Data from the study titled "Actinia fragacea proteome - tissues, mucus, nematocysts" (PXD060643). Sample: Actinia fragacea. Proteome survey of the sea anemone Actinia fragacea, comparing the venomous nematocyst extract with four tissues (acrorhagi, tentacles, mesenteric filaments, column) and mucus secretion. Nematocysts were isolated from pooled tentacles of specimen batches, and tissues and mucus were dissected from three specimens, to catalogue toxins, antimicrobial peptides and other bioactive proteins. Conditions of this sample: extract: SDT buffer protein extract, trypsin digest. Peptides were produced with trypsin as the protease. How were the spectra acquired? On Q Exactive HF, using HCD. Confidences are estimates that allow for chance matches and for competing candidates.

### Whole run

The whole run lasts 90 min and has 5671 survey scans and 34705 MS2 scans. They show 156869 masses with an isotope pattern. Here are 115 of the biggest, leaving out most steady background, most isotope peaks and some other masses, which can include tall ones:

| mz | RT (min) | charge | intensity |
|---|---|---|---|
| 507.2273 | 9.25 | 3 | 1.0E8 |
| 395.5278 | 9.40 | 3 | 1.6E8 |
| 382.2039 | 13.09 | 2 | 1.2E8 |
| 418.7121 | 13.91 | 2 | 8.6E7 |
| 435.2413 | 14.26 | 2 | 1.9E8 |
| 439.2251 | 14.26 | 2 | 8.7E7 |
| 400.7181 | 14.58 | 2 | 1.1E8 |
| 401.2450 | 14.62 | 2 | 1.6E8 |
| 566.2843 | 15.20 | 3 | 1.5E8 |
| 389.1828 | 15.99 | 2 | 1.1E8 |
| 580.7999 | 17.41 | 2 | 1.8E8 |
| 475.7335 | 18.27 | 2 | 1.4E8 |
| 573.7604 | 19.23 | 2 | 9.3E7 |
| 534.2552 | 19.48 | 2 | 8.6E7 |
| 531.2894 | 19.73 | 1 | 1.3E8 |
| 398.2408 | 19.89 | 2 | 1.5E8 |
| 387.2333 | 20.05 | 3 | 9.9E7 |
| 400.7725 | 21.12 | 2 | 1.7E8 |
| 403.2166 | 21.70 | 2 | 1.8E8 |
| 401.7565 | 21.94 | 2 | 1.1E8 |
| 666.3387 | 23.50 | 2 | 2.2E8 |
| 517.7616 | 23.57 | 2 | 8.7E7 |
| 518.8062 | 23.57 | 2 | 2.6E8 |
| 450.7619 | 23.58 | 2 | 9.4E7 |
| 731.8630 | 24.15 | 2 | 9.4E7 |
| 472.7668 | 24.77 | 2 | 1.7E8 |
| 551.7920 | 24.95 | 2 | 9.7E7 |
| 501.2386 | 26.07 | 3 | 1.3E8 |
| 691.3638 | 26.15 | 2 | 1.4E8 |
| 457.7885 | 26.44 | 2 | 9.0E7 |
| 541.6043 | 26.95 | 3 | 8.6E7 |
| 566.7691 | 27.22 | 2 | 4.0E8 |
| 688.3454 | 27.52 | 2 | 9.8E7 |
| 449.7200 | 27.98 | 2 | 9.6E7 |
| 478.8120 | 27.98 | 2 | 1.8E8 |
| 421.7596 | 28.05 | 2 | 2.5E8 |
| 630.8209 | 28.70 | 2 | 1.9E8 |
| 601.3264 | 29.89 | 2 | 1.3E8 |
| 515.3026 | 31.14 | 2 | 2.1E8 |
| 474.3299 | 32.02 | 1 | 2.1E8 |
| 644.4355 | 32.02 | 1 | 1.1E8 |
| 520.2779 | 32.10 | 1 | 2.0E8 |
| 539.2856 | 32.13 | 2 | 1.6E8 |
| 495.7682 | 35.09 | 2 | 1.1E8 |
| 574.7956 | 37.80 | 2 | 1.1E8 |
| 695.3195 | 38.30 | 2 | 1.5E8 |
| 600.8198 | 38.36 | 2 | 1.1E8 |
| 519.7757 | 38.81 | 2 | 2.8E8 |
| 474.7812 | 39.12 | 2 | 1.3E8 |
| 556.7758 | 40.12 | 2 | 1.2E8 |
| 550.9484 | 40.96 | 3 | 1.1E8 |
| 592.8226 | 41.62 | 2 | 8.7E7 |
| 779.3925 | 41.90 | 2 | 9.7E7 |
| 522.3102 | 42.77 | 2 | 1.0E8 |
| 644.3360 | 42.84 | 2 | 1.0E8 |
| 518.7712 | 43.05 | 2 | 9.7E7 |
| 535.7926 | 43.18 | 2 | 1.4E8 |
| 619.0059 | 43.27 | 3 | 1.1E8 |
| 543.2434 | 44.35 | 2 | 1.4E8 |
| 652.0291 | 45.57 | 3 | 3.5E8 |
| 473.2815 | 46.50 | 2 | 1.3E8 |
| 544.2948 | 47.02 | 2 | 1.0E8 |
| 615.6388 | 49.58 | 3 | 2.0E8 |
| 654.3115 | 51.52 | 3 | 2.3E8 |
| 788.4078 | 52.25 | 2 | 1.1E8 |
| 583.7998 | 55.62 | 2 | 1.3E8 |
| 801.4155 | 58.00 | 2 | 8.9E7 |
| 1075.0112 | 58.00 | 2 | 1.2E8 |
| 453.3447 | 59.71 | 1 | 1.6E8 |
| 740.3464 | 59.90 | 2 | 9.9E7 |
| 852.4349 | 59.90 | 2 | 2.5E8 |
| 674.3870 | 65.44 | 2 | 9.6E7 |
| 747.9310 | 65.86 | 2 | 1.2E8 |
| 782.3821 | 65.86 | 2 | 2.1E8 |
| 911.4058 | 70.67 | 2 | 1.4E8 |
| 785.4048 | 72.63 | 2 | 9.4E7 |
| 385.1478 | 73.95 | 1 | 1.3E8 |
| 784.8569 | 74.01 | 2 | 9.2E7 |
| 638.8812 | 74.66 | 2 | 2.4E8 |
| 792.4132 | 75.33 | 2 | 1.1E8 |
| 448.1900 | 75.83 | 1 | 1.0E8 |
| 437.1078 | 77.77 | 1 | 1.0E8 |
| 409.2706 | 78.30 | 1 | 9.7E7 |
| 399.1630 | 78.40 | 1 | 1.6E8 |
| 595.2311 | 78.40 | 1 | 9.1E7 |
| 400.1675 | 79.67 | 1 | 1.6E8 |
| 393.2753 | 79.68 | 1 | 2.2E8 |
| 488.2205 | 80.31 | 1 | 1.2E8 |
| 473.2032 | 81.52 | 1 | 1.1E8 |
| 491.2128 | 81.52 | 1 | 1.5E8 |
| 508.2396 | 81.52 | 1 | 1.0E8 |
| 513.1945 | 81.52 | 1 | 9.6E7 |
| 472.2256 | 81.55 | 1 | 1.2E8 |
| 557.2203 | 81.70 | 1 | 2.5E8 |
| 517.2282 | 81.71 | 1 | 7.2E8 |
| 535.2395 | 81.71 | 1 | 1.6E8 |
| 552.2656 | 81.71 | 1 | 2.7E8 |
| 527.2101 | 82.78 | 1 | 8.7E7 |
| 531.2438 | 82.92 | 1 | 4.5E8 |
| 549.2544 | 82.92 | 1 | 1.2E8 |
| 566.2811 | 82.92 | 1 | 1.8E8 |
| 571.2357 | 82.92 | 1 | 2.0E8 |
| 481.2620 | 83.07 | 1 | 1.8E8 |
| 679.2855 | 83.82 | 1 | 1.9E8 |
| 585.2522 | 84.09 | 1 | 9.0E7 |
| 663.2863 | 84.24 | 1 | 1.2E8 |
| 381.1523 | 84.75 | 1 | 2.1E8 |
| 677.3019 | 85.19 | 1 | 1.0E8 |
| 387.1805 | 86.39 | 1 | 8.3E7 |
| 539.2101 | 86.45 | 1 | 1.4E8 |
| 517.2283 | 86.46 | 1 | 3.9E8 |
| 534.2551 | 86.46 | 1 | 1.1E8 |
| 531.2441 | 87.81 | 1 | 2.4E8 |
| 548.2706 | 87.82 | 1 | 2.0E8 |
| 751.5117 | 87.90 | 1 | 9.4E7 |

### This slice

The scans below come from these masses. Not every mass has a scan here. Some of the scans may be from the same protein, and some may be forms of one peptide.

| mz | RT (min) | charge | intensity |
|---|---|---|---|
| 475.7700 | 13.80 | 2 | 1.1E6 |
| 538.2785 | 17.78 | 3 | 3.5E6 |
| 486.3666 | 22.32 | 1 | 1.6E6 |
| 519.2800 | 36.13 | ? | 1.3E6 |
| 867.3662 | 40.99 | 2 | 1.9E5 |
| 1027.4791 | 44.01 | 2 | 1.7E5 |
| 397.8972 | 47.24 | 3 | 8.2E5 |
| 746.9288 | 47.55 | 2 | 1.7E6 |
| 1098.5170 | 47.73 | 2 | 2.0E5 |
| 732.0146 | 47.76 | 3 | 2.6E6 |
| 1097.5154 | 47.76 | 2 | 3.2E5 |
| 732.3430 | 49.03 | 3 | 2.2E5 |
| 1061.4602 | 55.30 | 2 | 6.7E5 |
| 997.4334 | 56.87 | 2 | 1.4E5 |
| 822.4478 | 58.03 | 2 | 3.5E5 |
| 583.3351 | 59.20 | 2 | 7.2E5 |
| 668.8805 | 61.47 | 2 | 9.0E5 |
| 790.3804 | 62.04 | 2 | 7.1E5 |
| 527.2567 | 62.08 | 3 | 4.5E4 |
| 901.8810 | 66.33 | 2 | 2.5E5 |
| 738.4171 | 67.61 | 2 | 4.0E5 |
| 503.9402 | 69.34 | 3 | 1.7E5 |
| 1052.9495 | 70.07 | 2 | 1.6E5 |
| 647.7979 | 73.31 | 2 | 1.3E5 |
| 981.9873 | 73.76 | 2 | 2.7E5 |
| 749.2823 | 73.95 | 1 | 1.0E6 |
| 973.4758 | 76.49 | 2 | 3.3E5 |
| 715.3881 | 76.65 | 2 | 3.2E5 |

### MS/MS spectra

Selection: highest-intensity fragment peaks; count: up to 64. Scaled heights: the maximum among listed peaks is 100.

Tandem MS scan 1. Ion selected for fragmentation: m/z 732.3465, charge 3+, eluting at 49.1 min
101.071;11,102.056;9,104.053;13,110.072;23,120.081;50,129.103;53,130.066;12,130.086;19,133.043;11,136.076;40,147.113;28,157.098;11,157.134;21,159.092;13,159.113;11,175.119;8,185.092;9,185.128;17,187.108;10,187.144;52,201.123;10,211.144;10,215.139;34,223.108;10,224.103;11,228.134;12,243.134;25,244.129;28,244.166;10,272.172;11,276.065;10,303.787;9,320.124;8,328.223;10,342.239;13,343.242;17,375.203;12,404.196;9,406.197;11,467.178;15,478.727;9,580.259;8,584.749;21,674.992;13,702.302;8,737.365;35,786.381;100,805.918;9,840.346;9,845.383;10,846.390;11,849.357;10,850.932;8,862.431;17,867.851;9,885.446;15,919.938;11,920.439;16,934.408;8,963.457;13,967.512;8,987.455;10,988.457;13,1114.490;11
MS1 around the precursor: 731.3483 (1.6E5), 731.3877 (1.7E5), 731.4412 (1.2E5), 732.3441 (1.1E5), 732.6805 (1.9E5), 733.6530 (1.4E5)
Interpretation: DGPSDN[+0.9840]C[+57.0215]IQQLTKPYAC[+57.0215]VK (tentative); or DGPSDNC[+57.0215]IQ[+0.9840]QLTKPYAC[+57.0215]VK (speculative); or DGPSDNC[+57.0215]IQQ[+0.9840]LTKPYAC[+57.0215]VK (speculative)
The peaks do not settle the modification site.
Source protein: Coadhesin-like (LOC116295811, A0A6P8I3W4, Actinia tenebrosa)
Assignments for the leading candidate: y1 147.113, y6 737.365, y14++ 862.431, y15++ 919.938, y16++ 963.457, y17+++ 674.992, y1-H2O 129.103, y1-NH3 130.086, imm(Q) 101.071, imm(C(cam)) 133.043, imm(Y) 136.076, y15++ isotope 920.439

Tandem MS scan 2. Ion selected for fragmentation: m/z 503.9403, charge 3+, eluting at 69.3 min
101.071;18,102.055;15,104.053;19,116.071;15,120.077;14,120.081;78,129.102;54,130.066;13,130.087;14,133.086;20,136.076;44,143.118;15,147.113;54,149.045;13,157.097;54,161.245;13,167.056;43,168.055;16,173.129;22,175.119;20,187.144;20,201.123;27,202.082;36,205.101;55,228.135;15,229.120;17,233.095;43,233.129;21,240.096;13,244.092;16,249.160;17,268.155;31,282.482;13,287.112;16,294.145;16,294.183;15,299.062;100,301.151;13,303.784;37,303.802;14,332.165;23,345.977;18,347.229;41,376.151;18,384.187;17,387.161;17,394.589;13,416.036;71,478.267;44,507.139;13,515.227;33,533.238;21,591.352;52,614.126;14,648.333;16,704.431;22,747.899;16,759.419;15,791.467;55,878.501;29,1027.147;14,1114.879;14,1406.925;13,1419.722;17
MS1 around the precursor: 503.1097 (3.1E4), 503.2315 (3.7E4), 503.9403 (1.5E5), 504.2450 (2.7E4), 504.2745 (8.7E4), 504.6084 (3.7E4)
Interpretation: TMVSNVSSLLMTVK (firm)
Source protein: Talin-2-like (LOC116304195, A0A6P8IU60, Actinia tenebrosa)
Assignments: y1 147.113, y3 347.229, y4 478.267, y5 591.352, y6 704.431, y7 791.467, y8 878.501, b2 233.095, b3 332.165, b5 533.238, y1-H2O 129.102, y1-NH3 130.087, b5-H2O 515.227, a2 205.101, int(VSN) 301.151, imm(M) 104.053

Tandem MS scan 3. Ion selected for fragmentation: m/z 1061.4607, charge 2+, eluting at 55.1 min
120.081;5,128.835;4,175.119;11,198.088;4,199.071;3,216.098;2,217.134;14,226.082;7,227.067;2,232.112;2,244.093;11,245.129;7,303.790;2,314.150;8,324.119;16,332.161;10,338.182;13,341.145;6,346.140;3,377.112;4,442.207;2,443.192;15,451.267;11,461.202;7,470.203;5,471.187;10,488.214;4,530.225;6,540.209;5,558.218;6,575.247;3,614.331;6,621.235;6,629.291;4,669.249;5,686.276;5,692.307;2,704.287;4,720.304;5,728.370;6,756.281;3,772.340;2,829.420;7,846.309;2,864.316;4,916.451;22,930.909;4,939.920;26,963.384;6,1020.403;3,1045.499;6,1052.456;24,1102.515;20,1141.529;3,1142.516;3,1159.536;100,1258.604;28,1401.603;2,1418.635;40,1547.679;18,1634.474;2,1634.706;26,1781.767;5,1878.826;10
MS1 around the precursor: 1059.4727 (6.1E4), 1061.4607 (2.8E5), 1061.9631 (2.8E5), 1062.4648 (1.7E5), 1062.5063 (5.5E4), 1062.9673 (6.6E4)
Interpretation: QDPFSEC[+57.0215]VGGESTNYIYR (firm)
Source protein: Coadhesin-like (LOC116295811, A0A6P8I3W4, Actinia tenebrosa)
Assignments: y1 175.119, y2 338.182, y3 451.267, y4 614.331, y5 728.370, y6 829.420, y7 916.451, y8 1045.499, y9 1102.515, y10 1159.536, y11 1258.604, y12 1418.635, y13 1547.679, y14 1634.706, y15 1781.767, y16 1878.826, y16++ 939.920, b2 244.093, b3 341.145, b4 488.214, b5 575.247, b6 704.287, b7 864.316, b8 963.384, b9 1020.403, y10-H2O 1141.529, y10-NH3 1142.516, y12-NH3 1401.603, y16-H2O++ 930.909, b2-H2O 226.082, b2-NH3 227.067, b3-NH3 324.119, b4-H2O 470.203, b4-NH3 471.187, b5-NH3 558.218, b6-H2O 686.276, b7-H2O 846.309, a2 216.098, p-H2O++ 1052.456, int(PF-CO) 217.134, int(PF) 245.129, int(PFS-H2O) 314.150, int(PFS) 332.161, int(SEC[+57.0215]) 377.112, int(PFSE) 461.202, int(PFSEC[+57.0215]) 621.235, int(PFSEC[+57.0215]V) 720.304, imm(F) 120.081

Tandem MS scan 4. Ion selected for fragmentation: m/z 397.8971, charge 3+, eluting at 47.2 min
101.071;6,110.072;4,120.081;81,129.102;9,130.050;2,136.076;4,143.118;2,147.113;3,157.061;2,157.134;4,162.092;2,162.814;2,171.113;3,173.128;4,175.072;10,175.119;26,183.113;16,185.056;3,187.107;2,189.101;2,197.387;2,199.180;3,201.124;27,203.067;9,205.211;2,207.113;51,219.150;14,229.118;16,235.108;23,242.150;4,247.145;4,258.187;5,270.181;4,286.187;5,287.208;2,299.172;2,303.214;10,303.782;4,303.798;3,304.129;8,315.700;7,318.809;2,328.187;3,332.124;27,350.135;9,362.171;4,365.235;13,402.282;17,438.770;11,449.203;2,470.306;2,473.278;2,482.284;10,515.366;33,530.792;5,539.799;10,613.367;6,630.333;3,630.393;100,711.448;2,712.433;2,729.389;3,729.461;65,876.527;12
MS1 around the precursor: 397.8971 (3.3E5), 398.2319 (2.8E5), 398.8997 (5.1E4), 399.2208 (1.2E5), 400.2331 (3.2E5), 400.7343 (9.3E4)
Interpretation: LDSFVDLVKR (firm)
Source protein: Coadhesin-like (LOC116295811, A0A6P8I3W4, Actinia tenebrosa)
Assignments: y1 175.119, y2 303.214, y3 402.282, y4 515.366, y4++ 258.187, y5 630.393, y5++ 315.700, y6 729.461, y6++ 365.235, y7 876.527, y7++ 438.770, y8++ 482.284, y9++ 539.799, b2 229.118, y2-NH3 286.187, y5-NH3 613.367, y6-H2O 711.448, y6-NH3 712.433, y8-H2O++ 473.278, y9-H2O++ 530.792, a2 201.124, int(DS-CO) 175.072, int(DS-H2O) 185.056, int(DS) 203.067, int(SF-CO) 207.113, int(FV-CO) 219.150, int(SF) 235.108, int(FV) 247.145, int(VDL) 328.187, int(DSF-H2O) 332.124, int(DSF) 350.135, int(FVD) 362.171, int(DSFV) 449.203, imm(F) 120.081

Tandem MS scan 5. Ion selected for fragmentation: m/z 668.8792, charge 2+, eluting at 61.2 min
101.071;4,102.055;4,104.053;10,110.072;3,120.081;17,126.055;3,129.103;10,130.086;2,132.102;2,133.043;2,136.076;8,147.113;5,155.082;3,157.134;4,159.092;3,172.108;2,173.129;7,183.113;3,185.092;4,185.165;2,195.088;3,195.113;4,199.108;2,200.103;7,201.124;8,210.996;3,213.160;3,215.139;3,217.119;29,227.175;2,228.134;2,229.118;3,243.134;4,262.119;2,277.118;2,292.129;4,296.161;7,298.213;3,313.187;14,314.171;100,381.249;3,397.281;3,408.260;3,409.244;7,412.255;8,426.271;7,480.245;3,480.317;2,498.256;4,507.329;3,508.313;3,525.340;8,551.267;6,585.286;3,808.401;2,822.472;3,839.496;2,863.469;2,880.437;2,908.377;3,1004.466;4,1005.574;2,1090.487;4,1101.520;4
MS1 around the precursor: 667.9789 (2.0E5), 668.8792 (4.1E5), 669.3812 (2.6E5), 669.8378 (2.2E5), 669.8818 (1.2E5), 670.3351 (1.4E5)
Interpretation: QAILVLNSPSPPT (firm)
Source protein: Talin-2-like (LOC116304195, A0A6P8IU60, Actinia tenebrosa)
Assignments: y2 217.119, y3 314.171, y5 498.256, y6 585.286, b2 200.103, b3 313.187, b4 426.271, b5 525.340, b8 839.496, y1-H2O 102.055, y2-H2O 199.108, y5-H2O 480.245, b3-NH3 296.161, b4-H2O 408.260, b4-NH3 409.244, b5-H2O 507.329, b5-NH3 508.313, b8-NH3 822.472, b10-H2O 1005.574, a1 101.071, a2 172.108, int(SP) 185.092, int(LV-CO) 185.165, int(PP) 195.113, int(LV) 213.160, int(IL) 227.175, int(LN) 228.134, int(AIL) 298.213, int(AILV) 397.281

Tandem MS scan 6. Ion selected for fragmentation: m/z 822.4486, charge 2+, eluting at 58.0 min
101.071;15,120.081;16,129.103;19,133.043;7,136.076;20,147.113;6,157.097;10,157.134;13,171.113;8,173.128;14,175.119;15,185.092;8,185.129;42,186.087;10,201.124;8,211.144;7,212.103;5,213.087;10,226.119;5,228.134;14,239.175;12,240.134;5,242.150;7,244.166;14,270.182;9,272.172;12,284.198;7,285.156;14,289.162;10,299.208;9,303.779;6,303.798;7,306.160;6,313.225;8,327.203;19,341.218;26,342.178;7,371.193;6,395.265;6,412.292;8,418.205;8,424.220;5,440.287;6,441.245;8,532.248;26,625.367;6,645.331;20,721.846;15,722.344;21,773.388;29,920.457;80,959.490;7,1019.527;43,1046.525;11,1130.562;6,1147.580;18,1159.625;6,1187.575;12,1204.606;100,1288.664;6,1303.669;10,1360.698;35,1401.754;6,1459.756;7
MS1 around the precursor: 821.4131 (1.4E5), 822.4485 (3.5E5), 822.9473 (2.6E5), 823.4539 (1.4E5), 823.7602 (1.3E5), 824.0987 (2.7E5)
Interpretation: IAVGVGQVFQINENR (firm)
Source protein: Coadhesin-like (LOC116295811, A0A6P8I3W4, Actinia tenebrosa)
Assignments: y1 175.119, y2 289.162, y3 418.205, y4 532.248, y5 645.331, y6 773.388, y7 920.457, y8 1019.527, y9 1147.580, y10 1204.606, y11 1303.669, y12 1360.698, y13 1459.756, b2 185.129, b3 284.198, b4 341.218, b5 440.287, b7 625.367, y9-NH3 1130.562, y10-NH3 1187.575, a2 157.134, a4 313.225, a5 412.292, int(VG-CO) 129.103, int(VG) 157.097, int(AV) 171.113, int(GQ) 186.087, int(QV) 228.134, int(QI) 242.150, int(VGQ) 285.156, int(AVGV) 327.203, int(GVGQ) 342.178, imm(Q) 101.071, imm(F) 120.081

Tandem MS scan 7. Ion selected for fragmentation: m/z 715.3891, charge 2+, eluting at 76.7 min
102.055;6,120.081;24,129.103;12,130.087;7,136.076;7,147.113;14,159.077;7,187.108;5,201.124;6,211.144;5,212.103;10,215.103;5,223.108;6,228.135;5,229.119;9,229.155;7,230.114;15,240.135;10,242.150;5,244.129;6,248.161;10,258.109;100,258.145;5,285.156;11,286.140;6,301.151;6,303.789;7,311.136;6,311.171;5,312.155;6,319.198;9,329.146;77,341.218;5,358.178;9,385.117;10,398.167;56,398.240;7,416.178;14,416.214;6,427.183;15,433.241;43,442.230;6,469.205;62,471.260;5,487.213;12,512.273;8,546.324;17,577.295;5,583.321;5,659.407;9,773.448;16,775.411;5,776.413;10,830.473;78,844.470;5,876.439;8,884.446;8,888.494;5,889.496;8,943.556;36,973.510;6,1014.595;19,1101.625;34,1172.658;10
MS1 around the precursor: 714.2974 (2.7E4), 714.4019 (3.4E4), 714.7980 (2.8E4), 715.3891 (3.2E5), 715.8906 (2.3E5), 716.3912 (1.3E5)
Interpretation: [+43.0058]-DVASALGNLINATK (good)
Source protein: Talin-2-like (LOC116304195, A0A6P8IU60, Actinia tenebrosa)
Assignments: y1 147.113, y2 248.161, y3 319.198, y4 433.241, y5 546.324, y6 659.407, y7 773.448, y8 830.473, y9 943.556, y10 1014.595, y11 1101.625, y12 1172.658, b2 258.109, b3 329.146, b4 416.178, b5 487.213, b9 884.446, y1-H2O 129.103, y1-NH3 130.087, y4-NH3 416.214, b3-H2O 311.136, b4-H2O 398.167, b5-H2O 469.205, a2 230.114, a3 301.151, int(AS) 159.077, int(NL) 228.135, int(VAS-H2O) 240.135, int(ALG) 242.150, int(VAS) 258.145, int(LGN) 285.156, int(NLI) 341.218, int(LGNL) 398.240

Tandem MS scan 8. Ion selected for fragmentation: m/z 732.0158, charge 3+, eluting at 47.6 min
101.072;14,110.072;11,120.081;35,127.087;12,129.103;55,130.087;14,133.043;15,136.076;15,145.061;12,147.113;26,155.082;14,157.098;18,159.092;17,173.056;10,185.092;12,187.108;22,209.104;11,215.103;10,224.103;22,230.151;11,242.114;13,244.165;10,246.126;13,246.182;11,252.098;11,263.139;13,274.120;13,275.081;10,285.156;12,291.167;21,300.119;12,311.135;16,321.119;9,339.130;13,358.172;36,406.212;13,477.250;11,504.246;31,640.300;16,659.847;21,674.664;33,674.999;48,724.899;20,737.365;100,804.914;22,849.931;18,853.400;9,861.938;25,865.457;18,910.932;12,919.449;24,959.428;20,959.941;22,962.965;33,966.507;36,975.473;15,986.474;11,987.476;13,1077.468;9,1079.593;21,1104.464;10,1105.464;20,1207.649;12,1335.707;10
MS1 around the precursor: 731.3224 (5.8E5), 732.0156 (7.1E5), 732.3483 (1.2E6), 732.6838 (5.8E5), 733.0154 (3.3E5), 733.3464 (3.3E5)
Interpretation: DGPSDNC[+57.0215]IQQLTKPYAC[+57.0215]VK (firm)
Source protein: Coadhesin-like (LOC116295811, A0A6P8I3W4, Actinia tenebrosa)
Assignments: y1 147.113, y2 246.182, y3 406.212, y4 477.250, y6 737.365, y7 865.457, y8 966.507, y9 1079.593, y10 1207.649, y11 1335.707, y12++ 724.899, y13++ 804.914, y14++ 861.938, y15++ 919.449, y16++ 962.965, y17+++ 674.664, b2 173.056, y1-H2O 129.103, y1-NH3 130.087, y11-NH3++ 659.847, y15-NH3++ 910.932, b3-H2O 252.098, b4-H2O 339.130, a2 145.061, a3 242.114, int(GP-CO) 127.087, int(GP) 155.082, int(PS-CO) 157.098, int(PS) 185.092, int(TK) 230.151, int(C[+57.0215]I-CO) 246.126, int(C[+57.0215]I) 274.120, int(NC[+57.0215]) 275.081, int(PSD) 300.119, imm(Q) 101.072, imm(C(cam)) 133.043, imm(Y) 136.076, y17+++ isotope 674.999

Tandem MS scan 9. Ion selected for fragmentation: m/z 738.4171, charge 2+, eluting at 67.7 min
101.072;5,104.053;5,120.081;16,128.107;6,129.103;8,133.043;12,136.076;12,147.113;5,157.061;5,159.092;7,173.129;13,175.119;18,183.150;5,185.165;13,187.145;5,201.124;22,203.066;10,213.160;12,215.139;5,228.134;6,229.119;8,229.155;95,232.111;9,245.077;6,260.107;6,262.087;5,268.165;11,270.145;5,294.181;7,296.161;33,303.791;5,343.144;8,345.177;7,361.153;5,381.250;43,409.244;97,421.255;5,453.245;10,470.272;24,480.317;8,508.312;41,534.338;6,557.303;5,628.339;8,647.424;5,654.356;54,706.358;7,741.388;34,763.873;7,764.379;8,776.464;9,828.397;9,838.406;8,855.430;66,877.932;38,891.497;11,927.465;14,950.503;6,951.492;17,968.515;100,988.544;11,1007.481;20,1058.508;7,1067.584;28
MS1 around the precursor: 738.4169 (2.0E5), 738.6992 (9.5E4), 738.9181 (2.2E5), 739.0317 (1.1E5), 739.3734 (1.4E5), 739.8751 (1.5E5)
Interpretation: [-17.0265]-QAILVLNSPSPPTR (firm)
Source protein: Talin-2-like (LOC116304195, A0A6P8IU60, Actinia tenebrosa)
Assignments: y1 175.119, y4 470.272, y5 557.303, y6 654.356, y7 741.388, y8 855.430, y9 968.515, y10 1067.584, b3 296.161, b4 409.244, b5 508.312, y4-NH3 453.245, y8-NH3 838.406, y9-H2O 950.503, y9-NH3 951.492, b10-H2O 988.544, a3 268.165, a4 381.250, a5 480.317, int(LV-CO) 185.165, int(LV) 213.160, int(LN) 228.134, imm(Q) 101.072

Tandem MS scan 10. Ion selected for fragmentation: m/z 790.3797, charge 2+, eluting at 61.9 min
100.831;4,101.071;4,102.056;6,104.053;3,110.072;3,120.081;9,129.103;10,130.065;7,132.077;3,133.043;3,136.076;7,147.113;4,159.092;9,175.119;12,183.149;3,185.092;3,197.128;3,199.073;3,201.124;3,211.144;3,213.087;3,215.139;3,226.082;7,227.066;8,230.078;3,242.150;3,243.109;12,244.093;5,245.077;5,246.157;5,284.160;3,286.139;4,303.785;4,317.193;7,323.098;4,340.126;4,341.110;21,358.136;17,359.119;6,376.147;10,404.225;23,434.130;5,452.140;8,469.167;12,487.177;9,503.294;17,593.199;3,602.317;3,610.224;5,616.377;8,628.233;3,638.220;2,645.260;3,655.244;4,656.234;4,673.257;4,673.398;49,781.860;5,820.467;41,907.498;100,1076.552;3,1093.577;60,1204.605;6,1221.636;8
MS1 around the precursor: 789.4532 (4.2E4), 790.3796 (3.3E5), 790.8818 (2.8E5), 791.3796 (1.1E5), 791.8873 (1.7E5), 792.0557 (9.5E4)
Interpretation: EDNQWSFGLVSAAR (firm)
Source protein: Talin-2-like (LOC116304195, A0A6P8IU60, Actinia tenebrosa)
Assignments: y1 175.119, y2 246.157, y3 317.193, y4 404.225, y5 503.294, y6 616.377, y7 673.398, y8 820.467, y9 907.498, y10 1093.577, y11 1221.636, b2 245.077, b3 359.119, b4 487.177, b5 673.257, y10-NH3 1076.552, y11-NH3 1204.605, y11-H2O++ 602.317, b2-H2O 227.066, b3-H2O 341.110, b4-H2O 469.167, b5-H2O 655.244, b5-NH3 656.234, a1 102.056, a5 645.260, p-NH3++ 781.860, int(DN) 230.078, int(NQ) 243.109, int(DNQ) 358.136, imm(Q) 101.071, imm(F) 120.081, imm(W) 159.092

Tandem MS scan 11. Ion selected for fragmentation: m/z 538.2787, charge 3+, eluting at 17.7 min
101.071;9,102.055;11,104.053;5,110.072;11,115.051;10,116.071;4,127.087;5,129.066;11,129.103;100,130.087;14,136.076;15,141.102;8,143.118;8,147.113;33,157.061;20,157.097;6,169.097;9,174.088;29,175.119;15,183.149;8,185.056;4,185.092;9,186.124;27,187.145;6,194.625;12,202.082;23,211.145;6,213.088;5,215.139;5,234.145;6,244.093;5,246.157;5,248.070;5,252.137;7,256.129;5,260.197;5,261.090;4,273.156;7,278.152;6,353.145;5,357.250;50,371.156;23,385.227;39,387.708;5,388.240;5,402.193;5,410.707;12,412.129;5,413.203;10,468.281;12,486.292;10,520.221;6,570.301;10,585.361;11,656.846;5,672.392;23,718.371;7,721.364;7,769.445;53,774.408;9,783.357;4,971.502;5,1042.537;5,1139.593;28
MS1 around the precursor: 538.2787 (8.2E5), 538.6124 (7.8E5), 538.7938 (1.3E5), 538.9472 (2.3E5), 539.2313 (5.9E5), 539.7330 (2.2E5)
Interpretation: NSSGKPASDPSVEPLK (firm)
Source protein: Talin-2-like (LOC116304195, A0A6P8IU60, Actinia tenebrosa)
Assignments: y1 147.113, y2 260.197, y3 357.250, y4 486.292, y5 585.361, y6 672.392, y7 769.445, y7++ 385.227, y9 971.502, y10 1042.537, y11 1139.593, y11++ 570.301, b2 202.082, y1-H2O 129.103, y1-NH3 130.087, y4-H2O 468.281, b2-NH3 185.056, a2 174.088, int(PA-CO) 141.102, int(PS-CO) 157.097, int(PA) 169.097, int(PL-CO) 183.149, int(PS) 185.092, int(GK) 186.124, int(PL) 211.145, int(DP) 213.088, int(PAS) 256.129, int(SGK) 273.156, int(PASD) 371.156, int(PSVE) 413.203, imm(E) 102.055

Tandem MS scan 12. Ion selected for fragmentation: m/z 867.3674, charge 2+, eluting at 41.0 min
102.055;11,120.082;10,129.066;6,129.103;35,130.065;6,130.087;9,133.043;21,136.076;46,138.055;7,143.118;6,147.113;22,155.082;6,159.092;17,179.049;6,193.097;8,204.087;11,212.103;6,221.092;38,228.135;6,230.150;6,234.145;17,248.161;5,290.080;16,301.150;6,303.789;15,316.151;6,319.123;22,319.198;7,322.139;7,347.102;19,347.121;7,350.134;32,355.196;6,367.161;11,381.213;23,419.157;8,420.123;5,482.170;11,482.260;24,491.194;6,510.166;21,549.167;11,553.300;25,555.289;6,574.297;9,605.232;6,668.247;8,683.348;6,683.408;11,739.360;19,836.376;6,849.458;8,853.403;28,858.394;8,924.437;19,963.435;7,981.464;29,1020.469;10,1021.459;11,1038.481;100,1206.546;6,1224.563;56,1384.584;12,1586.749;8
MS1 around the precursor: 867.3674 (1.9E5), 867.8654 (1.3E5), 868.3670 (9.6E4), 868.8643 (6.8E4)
Interpretation: YGEC[+57.0215]WGGANGEATFSK (firm)
Source protein: Coadhesin-like (LOC116295811, A0A6P8I3W4, Actinia tenebrosa)
Assignments: y1 147.113, y2 234.145, y3 381.213, y4 482.260, y5 553.300, y7 739.360, y8 853.403, y9 924.437, y10 981.464, y11 1038.481, y12 1224.563, y13 1384.584, b2 221.092, b3 350.134, b4 510.166, y1-H2O 129.103, y1-NH3 130.087, y8-NH3 836.376, y11-H2O 1020.469, y11-NH3 1021.459, y12-H2O 1206.546, a2 193.097, a3 322.139, a4 482.170, int(GA) 129.066, int(EC[+57.0215]) 290.080, int(GEC[+57.0215]) 347.102, imm(E) 102.055, imm(F) 120.082, imm(C(cam)) 133.043, imm(Y) 136.076, imm(W) 159.092

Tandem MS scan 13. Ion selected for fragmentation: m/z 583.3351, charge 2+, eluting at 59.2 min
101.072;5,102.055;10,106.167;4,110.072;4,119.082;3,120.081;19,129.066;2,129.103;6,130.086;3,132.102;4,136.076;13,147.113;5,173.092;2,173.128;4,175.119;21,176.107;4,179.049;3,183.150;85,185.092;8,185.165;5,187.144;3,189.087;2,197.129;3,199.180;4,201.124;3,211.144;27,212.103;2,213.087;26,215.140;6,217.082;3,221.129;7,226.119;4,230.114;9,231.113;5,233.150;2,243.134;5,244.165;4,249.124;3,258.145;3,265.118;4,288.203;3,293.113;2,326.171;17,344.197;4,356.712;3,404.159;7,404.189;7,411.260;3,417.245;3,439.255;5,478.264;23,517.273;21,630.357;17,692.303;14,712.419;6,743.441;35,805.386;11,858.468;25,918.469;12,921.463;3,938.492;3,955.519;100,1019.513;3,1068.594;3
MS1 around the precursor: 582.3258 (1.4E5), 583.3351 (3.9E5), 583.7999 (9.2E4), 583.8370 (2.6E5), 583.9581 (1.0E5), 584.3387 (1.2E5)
Interpretation: PLPDLLLNDR (firm)
Source protein: Coadhesin-like (LOC116295811, A0A6P8I3W4, Actinia tenebrosa)
Assignments: y1 175.119, y3 404.189, y4 517.273, y5 630.357, y6 743.441, y7 858.468, y8 955.519, y8++ 478.264, b2 211.144, y8-NH3 938.492, a2 183.150, int(PD-CO) 185.092, int(PD) 213.087, int(LPD) 326.171, int(LPDL) 439.255

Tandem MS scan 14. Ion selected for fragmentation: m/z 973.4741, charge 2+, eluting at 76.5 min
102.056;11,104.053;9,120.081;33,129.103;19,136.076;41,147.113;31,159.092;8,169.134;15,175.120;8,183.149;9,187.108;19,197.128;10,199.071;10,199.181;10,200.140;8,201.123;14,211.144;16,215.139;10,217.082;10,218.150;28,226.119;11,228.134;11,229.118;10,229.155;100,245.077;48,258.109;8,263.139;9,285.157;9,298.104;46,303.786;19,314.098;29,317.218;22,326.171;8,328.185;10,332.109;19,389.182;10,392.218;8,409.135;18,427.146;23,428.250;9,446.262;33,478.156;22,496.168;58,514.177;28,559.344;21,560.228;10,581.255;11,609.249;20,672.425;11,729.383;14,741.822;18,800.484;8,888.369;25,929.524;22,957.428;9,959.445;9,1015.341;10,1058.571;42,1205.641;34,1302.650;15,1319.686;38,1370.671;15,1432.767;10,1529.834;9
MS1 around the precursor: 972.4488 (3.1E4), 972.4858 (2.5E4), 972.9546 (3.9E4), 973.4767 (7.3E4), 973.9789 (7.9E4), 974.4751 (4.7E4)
Interpretation: [-17.0265]-QADESLNFEEQILEVAK (firm)
Source protein: Talin-2-like (LOC116304195, A0A6P8IU60, Actinia tenebrosa)
Assignments: y1 147.113, y2 218.150, y3 317.218, y4 446.262, y5 559.344, y6 672.425, y7 800.484, y8 929.524, y9 1058.571, y10 1205.641, y11 1319.686, y12 1432.767, b3 298.104, b4 427.146, b5 514.177, b8 888.369, y1-H2O 129.103, y2-H2O 200.140, y2-NH3 201.123, y4-H2O 428.250, y11-NH3 1302.650, b4-H2O 409.135, b5-H2O 496.168, b6-H2O 609.249, int(ES-H2O) 199.071, int(ES) 217.082, int(LN) 228.134, int(EV) 229.118, int(DE) 245.077, int(EQ) 258.109, int(DES-H2O) 314.098, int(DES) 332.109, imm(E) 102.056, imm(F) 120.081

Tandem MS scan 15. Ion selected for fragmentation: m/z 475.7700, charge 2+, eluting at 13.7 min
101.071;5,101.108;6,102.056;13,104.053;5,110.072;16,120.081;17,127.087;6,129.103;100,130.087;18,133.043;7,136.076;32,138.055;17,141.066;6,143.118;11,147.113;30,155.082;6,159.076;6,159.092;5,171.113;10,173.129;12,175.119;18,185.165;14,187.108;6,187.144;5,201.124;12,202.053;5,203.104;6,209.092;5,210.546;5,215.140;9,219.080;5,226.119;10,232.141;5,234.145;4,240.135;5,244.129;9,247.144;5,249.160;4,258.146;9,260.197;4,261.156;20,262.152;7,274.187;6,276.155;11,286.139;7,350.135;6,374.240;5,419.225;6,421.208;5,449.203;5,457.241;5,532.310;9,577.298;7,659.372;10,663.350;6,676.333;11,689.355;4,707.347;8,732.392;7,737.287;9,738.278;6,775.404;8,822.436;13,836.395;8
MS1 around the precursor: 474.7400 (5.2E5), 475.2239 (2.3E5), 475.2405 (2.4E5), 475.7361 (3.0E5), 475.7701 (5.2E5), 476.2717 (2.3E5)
Interpretation: KYADVINK (firm)
Source protein: Coadhesin-like (LOC116295811, A0A6P8I3W4, Actinia tenebrosa)
Assignments: y1 147.113, y2 261.156, y3 374.240, y6 659.372, y7 822.436, b5 577.298, y1-H2O 129.103, y1-NH3 130.087, y2-NH3 244.129, a1 101.108, int(ADV) 286.139, int(YAD) 350.135, int(YADV) 449.203, imm(Y) 136.076

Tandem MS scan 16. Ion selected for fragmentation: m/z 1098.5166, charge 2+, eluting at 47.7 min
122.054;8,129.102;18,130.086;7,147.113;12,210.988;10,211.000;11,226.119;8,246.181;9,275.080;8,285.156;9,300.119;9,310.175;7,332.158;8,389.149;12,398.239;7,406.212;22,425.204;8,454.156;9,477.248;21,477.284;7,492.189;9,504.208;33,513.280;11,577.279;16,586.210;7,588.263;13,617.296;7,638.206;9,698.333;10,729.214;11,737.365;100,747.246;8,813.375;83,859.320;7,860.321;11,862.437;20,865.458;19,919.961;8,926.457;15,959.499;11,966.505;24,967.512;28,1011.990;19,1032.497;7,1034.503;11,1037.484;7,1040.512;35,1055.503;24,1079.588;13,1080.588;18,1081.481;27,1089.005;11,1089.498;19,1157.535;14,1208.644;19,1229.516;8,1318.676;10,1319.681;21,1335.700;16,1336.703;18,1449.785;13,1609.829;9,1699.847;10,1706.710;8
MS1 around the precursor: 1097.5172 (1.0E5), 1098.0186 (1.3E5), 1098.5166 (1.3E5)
Interpretation: DGPSDNC[+57.0215]IQQ[+0.9840]LTKPYAC[+57.0215]VK via the M+1 peak (good)
Source protein: Coadhesin-like (LOC116295811, A0A6P8I3W4, Actinia tenebrosa)
Assignments: y1 147.113, y2 246.181, y3 406.212, y4 477.248, y6 737.365, y7 865.458, y8 966.505, y9 1079.588, y10 1208.644, y11 1336.703, y12 1449.785, y13 1609.829, y14++ 862.437, y17++ 1011.990, y18++ 1040.512, b6 586.210, b8 859.320, b11 1229.516, y1-H2O 129.102, y1-NH3 130.086, y11-H2O 1318.676, y11-NH3 1319.681, b5-H2O 454.156, b7-NH3 729.214, p-H2O++ 1089.005, p-NH3++ 1089.498, int(NC[+57.0215]) 275.080, int(PSD) 300.119, int(PYA) 332.158, int(PYAC[+57.0215]) 492.189, b8 isotope 860.321, y8 isotope 967.512, y9 isotope 1080.588

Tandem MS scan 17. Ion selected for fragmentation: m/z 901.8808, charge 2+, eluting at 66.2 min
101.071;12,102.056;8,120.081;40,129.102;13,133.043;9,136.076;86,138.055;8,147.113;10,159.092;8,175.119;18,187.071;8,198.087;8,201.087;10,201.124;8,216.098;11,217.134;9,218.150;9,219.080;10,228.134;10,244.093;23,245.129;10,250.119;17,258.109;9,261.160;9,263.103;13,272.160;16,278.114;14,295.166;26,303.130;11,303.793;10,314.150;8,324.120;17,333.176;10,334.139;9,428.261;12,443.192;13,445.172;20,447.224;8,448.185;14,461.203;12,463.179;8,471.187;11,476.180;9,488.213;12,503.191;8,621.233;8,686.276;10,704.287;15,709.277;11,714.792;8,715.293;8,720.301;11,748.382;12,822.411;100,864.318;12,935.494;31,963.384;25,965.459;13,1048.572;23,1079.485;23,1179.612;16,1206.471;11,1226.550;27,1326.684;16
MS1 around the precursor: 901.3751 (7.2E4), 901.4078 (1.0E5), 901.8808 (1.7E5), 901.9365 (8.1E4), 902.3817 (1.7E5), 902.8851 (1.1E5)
Against scan 3, the neutral mass is about 319.16 Da lighter. The peaks in common include scan 3's b2, b4, b6, b7 and b8. Shifted by that mass: that scan's y4 to 295.166 (y2 here).
Interpretation: QDPFSEC[+57.0215]VGGESTNYI (good)
Source protein: Coadhesin-like (LOC116295811, A0A6P8I3W4, Actinia tenebrosa)
Assignments: y2 295.166, b2 244.093, b4 488.213, b6 704.287, b7 864.318, b8 963.384, b11 1206.471, b3-NH3 324.120, b4-NH3 471.187, b6-H2O 686.276, a1 101.071, a2 216.098, int(STN) 303.130, int(PFSE) 461.203, int(SEC[+57.0215]V) 476.180, int(PFSEC[+57.0215]) 621.233, int(PFSEC[+57.0215]V) 720.301, imm(E) 102.056, imm(F) 120.081, imm(C(cam)) 133.043, imm(Y) 136.076

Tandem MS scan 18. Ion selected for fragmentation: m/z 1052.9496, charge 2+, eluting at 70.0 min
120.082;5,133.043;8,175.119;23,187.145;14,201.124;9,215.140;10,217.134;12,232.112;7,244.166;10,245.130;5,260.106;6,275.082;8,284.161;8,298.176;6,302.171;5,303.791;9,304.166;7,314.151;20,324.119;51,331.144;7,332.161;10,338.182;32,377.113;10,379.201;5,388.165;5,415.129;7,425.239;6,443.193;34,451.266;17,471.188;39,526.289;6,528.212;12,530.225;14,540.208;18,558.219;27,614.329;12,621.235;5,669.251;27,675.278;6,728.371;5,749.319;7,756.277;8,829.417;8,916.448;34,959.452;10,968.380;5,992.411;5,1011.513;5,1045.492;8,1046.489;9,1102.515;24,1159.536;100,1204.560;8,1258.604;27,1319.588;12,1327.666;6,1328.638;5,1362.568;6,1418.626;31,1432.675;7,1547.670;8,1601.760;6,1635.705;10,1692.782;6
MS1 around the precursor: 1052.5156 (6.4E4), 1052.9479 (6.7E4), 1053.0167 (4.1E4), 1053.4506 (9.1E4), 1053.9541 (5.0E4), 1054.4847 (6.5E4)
Compared with scan 3, this peptide measures about 17.02 Da lighter. The peaks in common include scan 3's y6, y7, y8, y9, y10, y11, y12 and y13. Shifted by that mass: that scan's b3 to 324.119, b4 to 471.188, b5 to 558.219.
Interpretation: [-17.0265]-QDPFSEC[+57.0215]VGGESTNYIYR (firm)
Source protein: Coadhesin-like (LOC116295811, A0A6P8I3W4, Actinia tenebrosa)
Assignments: y1 175.119, y2 338.182, y3 451.266, y4 614.329, y5 728.371, y6 829.417, y7 916.448, y8 1045.492, y9 1102.515, y10 1159.536, y11 1258.604, y12 1418.626, y13 1547.670, b3 324.119, b4 471.188, b5 558.219, b5-H2O 540.208, b6-H2O 669.251, a4 443.193, a5 530.225, int(PF-CO) 217.134, int(C[+57.0215]V-CO) 232.112, int(PF) 245.130, int(C[+57.0215]V) 260.106, int(PFS-H2O) 314.151, int(PFS) 332.161, int(SEC[+57.0215]) 377.113, int(PFSEC[+57.0215]) 621.235, imm(F) 120.082, imm(C(cam)) 133.043, y8 isotope 1046.489

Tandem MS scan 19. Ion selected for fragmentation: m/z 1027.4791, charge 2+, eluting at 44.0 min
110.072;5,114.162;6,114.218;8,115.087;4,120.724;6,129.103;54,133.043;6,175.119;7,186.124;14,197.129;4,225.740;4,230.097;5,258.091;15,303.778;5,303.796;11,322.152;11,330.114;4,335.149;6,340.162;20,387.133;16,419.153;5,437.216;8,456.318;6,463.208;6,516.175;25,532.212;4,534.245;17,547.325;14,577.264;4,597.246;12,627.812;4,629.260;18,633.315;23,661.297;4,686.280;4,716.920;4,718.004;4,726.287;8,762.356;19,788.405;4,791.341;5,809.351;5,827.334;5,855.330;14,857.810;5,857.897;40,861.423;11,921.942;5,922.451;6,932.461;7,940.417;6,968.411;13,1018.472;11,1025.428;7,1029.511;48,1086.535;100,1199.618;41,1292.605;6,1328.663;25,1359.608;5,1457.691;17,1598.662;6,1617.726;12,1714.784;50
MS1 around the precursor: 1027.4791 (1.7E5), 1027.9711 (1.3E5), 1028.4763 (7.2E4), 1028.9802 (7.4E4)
Interpretation: GN[-17.0265]GKPC[+57.0215]EELGPAVEVAQC[+57.0215]R (fair)
Source protein: Coadhesin-like (LOC116295811, A0A6P8I3W4, Actinia tenebrosa), if the peptide is right
Assignments: y1 175.119, y2 335.149, y3 463.208, y4 534.245, y5 633.315, y6 762.356, y7 861.423, y8 932.461, y9 1029.511, y10 1086.535, y11 1199.618, y12 1328.663, y13 1457.691, y14 1617.726, y15 1714.784, y15++ 857.897, y16++ 921.942, b4 340.162, b5 437.216, b6 597.246, b7 726.287, b8 855.330, b9 968.411, b10 1025.428, b13 1292.605, b18++ 940.417, b4-H2O 322.152, a8 827.334, p-H2O++ 1018.472, int(GK) 186.124, int(PC[+57.0215]-CO) 230.097, int(PC[+57.0215]) 258.091, int(PC[+57.0215]E) 387.133, int(PC[+57.0215]EE) 516.175, int(PC[+57.0215]EEL) 629.260, int(PC[+57.0215]EELG) 686.280, imm(C(cam)) 133.043, y16++ isotope 922.451

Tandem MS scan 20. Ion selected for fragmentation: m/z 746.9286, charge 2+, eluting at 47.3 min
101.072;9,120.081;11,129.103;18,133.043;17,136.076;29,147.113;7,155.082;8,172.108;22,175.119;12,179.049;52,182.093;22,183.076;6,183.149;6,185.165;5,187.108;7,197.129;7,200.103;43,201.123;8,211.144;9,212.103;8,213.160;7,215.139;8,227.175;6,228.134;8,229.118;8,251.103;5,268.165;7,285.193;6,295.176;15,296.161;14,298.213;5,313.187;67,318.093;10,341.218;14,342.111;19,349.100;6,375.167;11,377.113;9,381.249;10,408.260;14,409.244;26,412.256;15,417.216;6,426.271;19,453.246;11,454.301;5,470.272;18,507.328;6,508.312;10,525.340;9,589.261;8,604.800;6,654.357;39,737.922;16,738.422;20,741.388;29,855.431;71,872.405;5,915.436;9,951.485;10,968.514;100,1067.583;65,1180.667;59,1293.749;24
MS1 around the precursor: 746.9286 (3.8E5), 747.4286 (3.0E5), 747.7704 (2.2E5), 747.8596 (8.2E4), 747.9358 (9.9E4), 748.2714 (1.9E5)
Relative to scan 9, the neutral mass is about 17.02 Da heavier. Shared peaks include that scan's y1, y4, y6, y7, y8, y9 and y10. Shifted by that mass: that scan's b3 to 313.187, b4 to 426.271, b5 to 525.340.
Interpretation: QAILVLNSPSPPTR (firm)
Source protein: Talin-2-like (LOC116304195, A0A6P8IU60, Actinia tenebrosa)
Assignments: y1 175.119, y4 470.272, y6 654.357, y7 741.388, y8 855.431, y9 968.514, y10 1067.583, y11 1180.667, y12 1293.749, b2 200.103, b3 313.187, b4 426.271, b5 525.340, y4-NH3 453.246, y9-NH3 951.485, b2-H2O 182.093, b2-NH3 183.076, b3-H2O 295.176, b3-NH3 296.161, b4-H2O 408.260, b4-NH3 409.244, b5-H2O 507.328, b5-NH3 508.312, a1 101.072, a2 172.108, a3 285.193, p-H2O++ 737.922, int(LV-CO) 185.165, int(LV) 213.160, int(IL) 227.175, int(LN) 228.134, int(AIL) 298.213, p-H2O++ isotope 738.422

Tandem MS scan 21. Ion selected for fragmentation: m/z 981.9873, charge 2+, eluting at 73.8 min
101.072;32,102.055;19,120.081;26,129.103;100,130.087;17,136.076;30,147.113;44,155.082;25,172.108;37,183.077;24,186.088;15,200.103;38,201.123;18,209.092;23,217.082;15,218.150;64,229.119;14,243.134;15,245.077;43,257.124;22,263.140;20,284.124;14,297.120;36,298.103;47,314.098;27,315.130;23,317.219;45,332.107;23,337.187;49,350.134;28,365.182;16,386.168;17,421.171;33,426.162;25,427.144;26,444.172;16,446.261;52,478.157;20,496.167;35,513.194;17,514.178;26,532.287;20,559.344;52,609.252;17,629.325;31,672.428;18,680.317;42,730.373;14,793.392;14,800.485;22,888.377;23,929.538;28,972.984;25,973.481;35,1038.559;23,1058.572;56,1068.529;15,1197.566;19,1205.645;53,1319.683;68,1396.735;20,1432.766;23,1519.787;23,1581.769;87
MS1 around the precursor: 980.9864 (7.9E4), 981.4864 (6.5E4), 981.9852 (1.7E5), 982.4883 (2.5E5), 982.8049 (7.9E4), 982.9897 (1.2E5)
Compared with scan 14, the neutral mass is about 17.03 Da heavier. Shared peaks include scan 14's y5, y6, y7, y8, y9, y10, y11 and y12. Moved by the same mass: scan 14's b3 to 315.130, b4 to 444.172.
Interpretation: QADESLNFEEQILEVAK (firm)
Source protein: Talin-2-like (LOC116304195, A0A6P8IU60, Actinia tenebrosa)
Assignments: y1 147.113, y2 218.150, y3 317.219, y4 446.261, y5 559.344, y6 672.428, y7 800.485, y8 929.538, y9 1058.572, y10 1205.645, y11 1319.683, y12 1432.766, y13 1519.787, b2 200.103, b3 315.130, b4 444.172, y1-H2O 129.103, y1-NH3 130.087, y2-NH3 201.123, b2-NH3 183.077, b3-H2O 297.120, b3-NH3 298.103, b4-H2O 426.162, b4-NH3 427.144, b5-H2O 513.194, b5-NH3 514.178, b8-NH3 888.377, a1 101.072, a2 172.108, p-H2O++ 972.984, p-NH3++ 973.481, int(ES) 217.082, int(EV) 229.119, int(LE) 243.134, int(DE) 245.077, int(DES-H2O) 314.098, int(DES) 332.107, imm(E) 102.055, imm(F) 120.081

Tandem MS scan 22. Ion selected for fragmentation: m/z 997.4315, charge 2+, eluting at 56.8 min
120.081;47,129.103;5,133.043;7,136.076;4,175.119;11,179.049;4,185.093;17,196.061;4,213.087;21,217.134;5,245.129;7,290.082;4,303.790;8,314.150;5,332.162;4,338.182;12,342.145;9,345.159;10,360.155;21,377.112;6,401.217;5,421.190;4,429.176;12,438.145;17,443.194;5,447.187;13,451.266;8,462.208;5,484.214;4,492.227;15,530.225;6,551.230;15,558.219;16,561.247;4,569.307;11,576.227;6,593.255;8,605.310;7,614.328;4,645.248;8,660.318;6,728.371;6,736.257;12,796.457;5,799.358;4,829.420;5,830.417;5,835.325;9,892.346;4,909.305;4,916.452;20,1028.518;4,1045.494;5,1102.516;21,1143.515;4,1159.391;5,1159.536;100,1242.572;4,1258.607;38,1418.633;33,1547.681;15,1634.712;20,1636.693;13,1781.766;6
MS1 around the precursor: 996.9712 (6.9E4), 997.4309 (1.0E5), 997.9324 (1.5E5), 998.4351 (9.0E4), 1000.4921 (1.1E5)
Relative to scan 3, this peptide measures about 128.06 Da lighter. Recurring here: scan 3's y8, y9, y10, y11, y12, y13, y14 and y15. Moved by the same mass: that scan's b3 to 213.087 (b2 here), b4 to 360.155 (b3 here), b5 to 447.187 (b4 here), b6 to 576.227 (b5 here), b7 to 736.257 (b6 here).
Interpretation: DPFSEC[+57.0215]VGGESTNYIYR (firm)
Source protein: Coadhesin-like (LOC116295811, A0A6P8I3W4, Actinia tenebrosa)
Assignments: y1 175.119, y2 338.182, y3 451.266, y4 614.328, y5 728.371, y6 829.420, y7 916.452, y8 1045.494, y9 1102.516, y10 1159.536, y11 1258.607, y12 1418.633, y13 1547.681, y14 1634.712, y15 1781.766, b2 213.087, b3 360.155, b4 447.187, b5 576.227, b6 736.257, b7 835.325, b8 892.346, b3-H2O 342.145, b4-H2O 429.176, b5-H2O 558.219, a2 185.093, a3 332.162, int(PF-CO) 217.134, int(PF) 245.129, int(EC[+57.0215]) 290.082, int(SEC[+57.0215]) 377.112, imm(F) 120.081, imm(C(cam)) 133.043, imm(Y) 136.076

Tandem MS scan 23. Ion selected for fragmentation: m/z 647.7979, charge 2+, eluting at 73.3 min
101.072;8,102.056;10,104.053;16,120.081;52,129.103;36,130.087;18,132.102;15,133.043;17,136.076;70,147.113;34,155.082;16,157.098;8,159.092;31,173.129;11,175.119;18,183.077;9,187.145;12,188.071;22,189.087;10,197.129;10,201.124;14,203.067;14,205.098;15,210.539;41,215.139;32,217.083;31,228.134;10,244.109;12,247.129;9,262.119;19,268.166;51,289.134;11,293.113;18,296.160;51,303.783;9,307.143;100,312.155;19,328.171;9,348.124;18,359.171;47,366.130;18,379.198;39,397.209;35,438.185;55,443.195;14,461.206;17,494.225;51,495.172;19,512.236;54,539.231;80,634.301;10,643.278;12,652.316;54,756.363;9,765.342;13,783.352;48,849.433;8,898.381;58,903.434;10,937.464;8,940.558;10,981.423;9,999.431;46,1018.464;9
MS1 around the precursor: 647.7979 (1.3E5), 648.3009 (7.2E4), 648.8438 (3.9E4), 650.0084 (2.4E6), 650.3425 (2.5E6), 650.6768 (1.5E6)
Interpretation: [-17.0265]-QAITDMLTMC[+57.0215]K (firm)
Source protein: Talin-2-like (LOC116304195, A0A6P8IU60, Actinia tenebrosa)
Assignments: y1 147.113, y2 307.143, y3 438.185, y4 539.231, y5 652.316, y6 783.352, y7 898.381, y8 999.431, b2 183.077, b3 296.160, b4 397.209, b5 512.236, b6 643.278, b7 756.363, y1-H2O 129.103, y1-NH3 130.087, y2-H2O 289.134, y5-H2O 634.301, y6-H2O 765.342, y8-H2O 981.423, b4-H2O 379.198, b5-H2O 494.225, a2 155.082, a3 268.166, int(IT-CO) 187.145, int(TD-CO) 189.087, int(IT-H2O) 197.129, int(IT) 215.139, int(TD) 217.083, int(TDM) 348.124, int(ITDM) 461.206, imm(Q) 101.072, imm(M) 104.053, imm(C(cam)) 133.043

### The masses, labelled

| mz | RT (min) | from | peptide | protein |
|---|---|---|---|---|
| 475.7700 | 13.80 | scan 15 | KYADVINK | Coadhesin-like (A0A6P8I3W4) |
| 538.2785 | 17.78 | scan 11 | NSSGKPASDPSVEPLK | Talin-2-like (A0A6P8IU60) |
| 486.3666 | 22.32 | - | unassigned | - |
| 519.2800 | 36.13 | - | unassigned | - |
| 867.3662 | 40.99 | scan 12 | YGEC[+57.0215]WGGANGEATFSK | Coadhesin-like (A0A6P8I3W4) |
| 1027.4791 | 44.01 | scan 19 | GN[-17.0265]GKPC[+57.0215]EELGPAVEVAQC[+57.0215]R (uncertain) | Coadhesin-like (A0A6P8I3W4), if the peptide is right |
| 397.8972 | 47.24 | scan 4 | LDSFVDLVKR | Coadhesin-like (A0A6P8I3W4) |
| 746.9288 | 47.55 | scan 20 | QAILVLNSPSPPTR | Talin-2-like (A0A6P8IU60) |
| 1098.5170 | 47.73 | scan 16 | DGPSDNC[+57.0215]IQQ[+0.9840]LTKPYAC[+57.0215]VK via the M+1 peak | Coadhesin-like (A0A6P8I3W4) |
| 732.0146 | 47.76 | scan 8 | DGPSDNC[+57.0215]IQQLTKPYAC[+57.0215]VK | Coadhesin-like (A0A6P8I3W4) |
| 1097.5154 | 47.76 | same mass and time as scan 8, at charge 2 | DGPSDNC[+57.0215]IQQLTKPYAC[+57.0215]VK | Coadhesin-like (A0A6P8I3W4) |
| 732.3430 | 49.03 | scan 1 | DGPSDN[+0.9840]C[+57.0215]IQQLTKPYAC[+57.0215]VK (site uncertain) | Coadhesin-like (A0A6P8I3W4) |
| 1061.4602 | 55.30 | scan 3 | QDPFSEC[+57.0215]VGGESTNYIYR | Coadhesin-like (A0A6P8I3W4) |
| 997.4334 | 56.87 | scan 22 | DPFSEC[+57.0215]VGGESTNYIYR | Coadhesin-like (A0A6P8I3W4) |
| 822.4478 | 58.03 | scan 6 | IAVGVGQVFQINENR | Coadhesin-like (A0A6P8I3W4) |
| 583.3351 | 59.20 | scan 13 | PLPDLLLNDR | Coadhesin-like (A0A6P8I3W4) |
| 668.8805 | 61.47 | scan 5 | QAILVLNSPSPPT | Talin-2-like (A0A6P8IU60) |
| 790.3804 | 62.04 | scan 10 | EDNQWSFGLVSAAR | Talin-2-like (A0A6P8IU60) |
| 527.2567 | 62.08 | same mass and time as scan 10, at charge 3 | EDNQWSFGLVSAAR | Talin-2-like (A0A6P8IU60) |
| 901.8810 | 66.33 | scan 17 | QDPFSEC[+57.0215]VGGESTNYI | Coadhesin-like (A0A6P8I3W4) |
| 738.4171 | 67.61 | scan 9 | [-17.0265]-QAILVLNSPSPPTR | Talin-2-like (A0A6P8IU60) |
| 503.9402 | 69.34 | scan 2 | TMVSNVSSLLMTVK | Talin-2-like (A0A6P8IU60) |
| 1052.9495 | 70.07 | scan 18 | [-17.0265]-QDPFSEC[+57.0215]VGGESTNYIYR | Coadhesin-like (A0A6P8I3W4) |
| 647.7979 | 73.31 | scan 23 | [-17.0265]-QAITDMLTMC[+57.0215]K | Talin-2-like (A0A6P8IU60) |
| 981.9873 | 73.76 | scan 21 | QADESLNFEEQILEVAK | Talin-2-like (A0A6P8IU60) |
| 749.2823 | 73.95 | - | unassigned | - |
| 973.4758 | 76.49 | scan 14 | [-17.0265]-QADESLNFEEQILEVAK | Talin-2-like (A0A6P8IU60) |
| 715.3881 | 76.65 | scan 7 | [+43.0058]-DVASALGNLINATK | Talin-2-like (A0A6P8IU60) |

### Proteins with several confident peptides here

- Scans 1, 3, 4, 6, 8, 12, 13, 15, 16, 17, 18 and 22: 9 peptides of Coadhesin-like (LOC116295811, A0A6P8I3W4, Actinia tenebrosa). These scans cover residues 47-56, 101-153, 352-359, 370-384 and 400-409 of its 422 residues. Scan 19 may belong here too.
- Scans 2, 5, 7, 9, 10, 11, 14, 20, 21 and 23: 8 peptides of Talin-2-like (LOC116304195, A0A6P8IU60, Actinia tenebrosa). These scans cover residues 2114-2143, 2148-2161, 2183-2196, 2238-2248, 2361-2377 and 2412-2425 of its 2562 residues.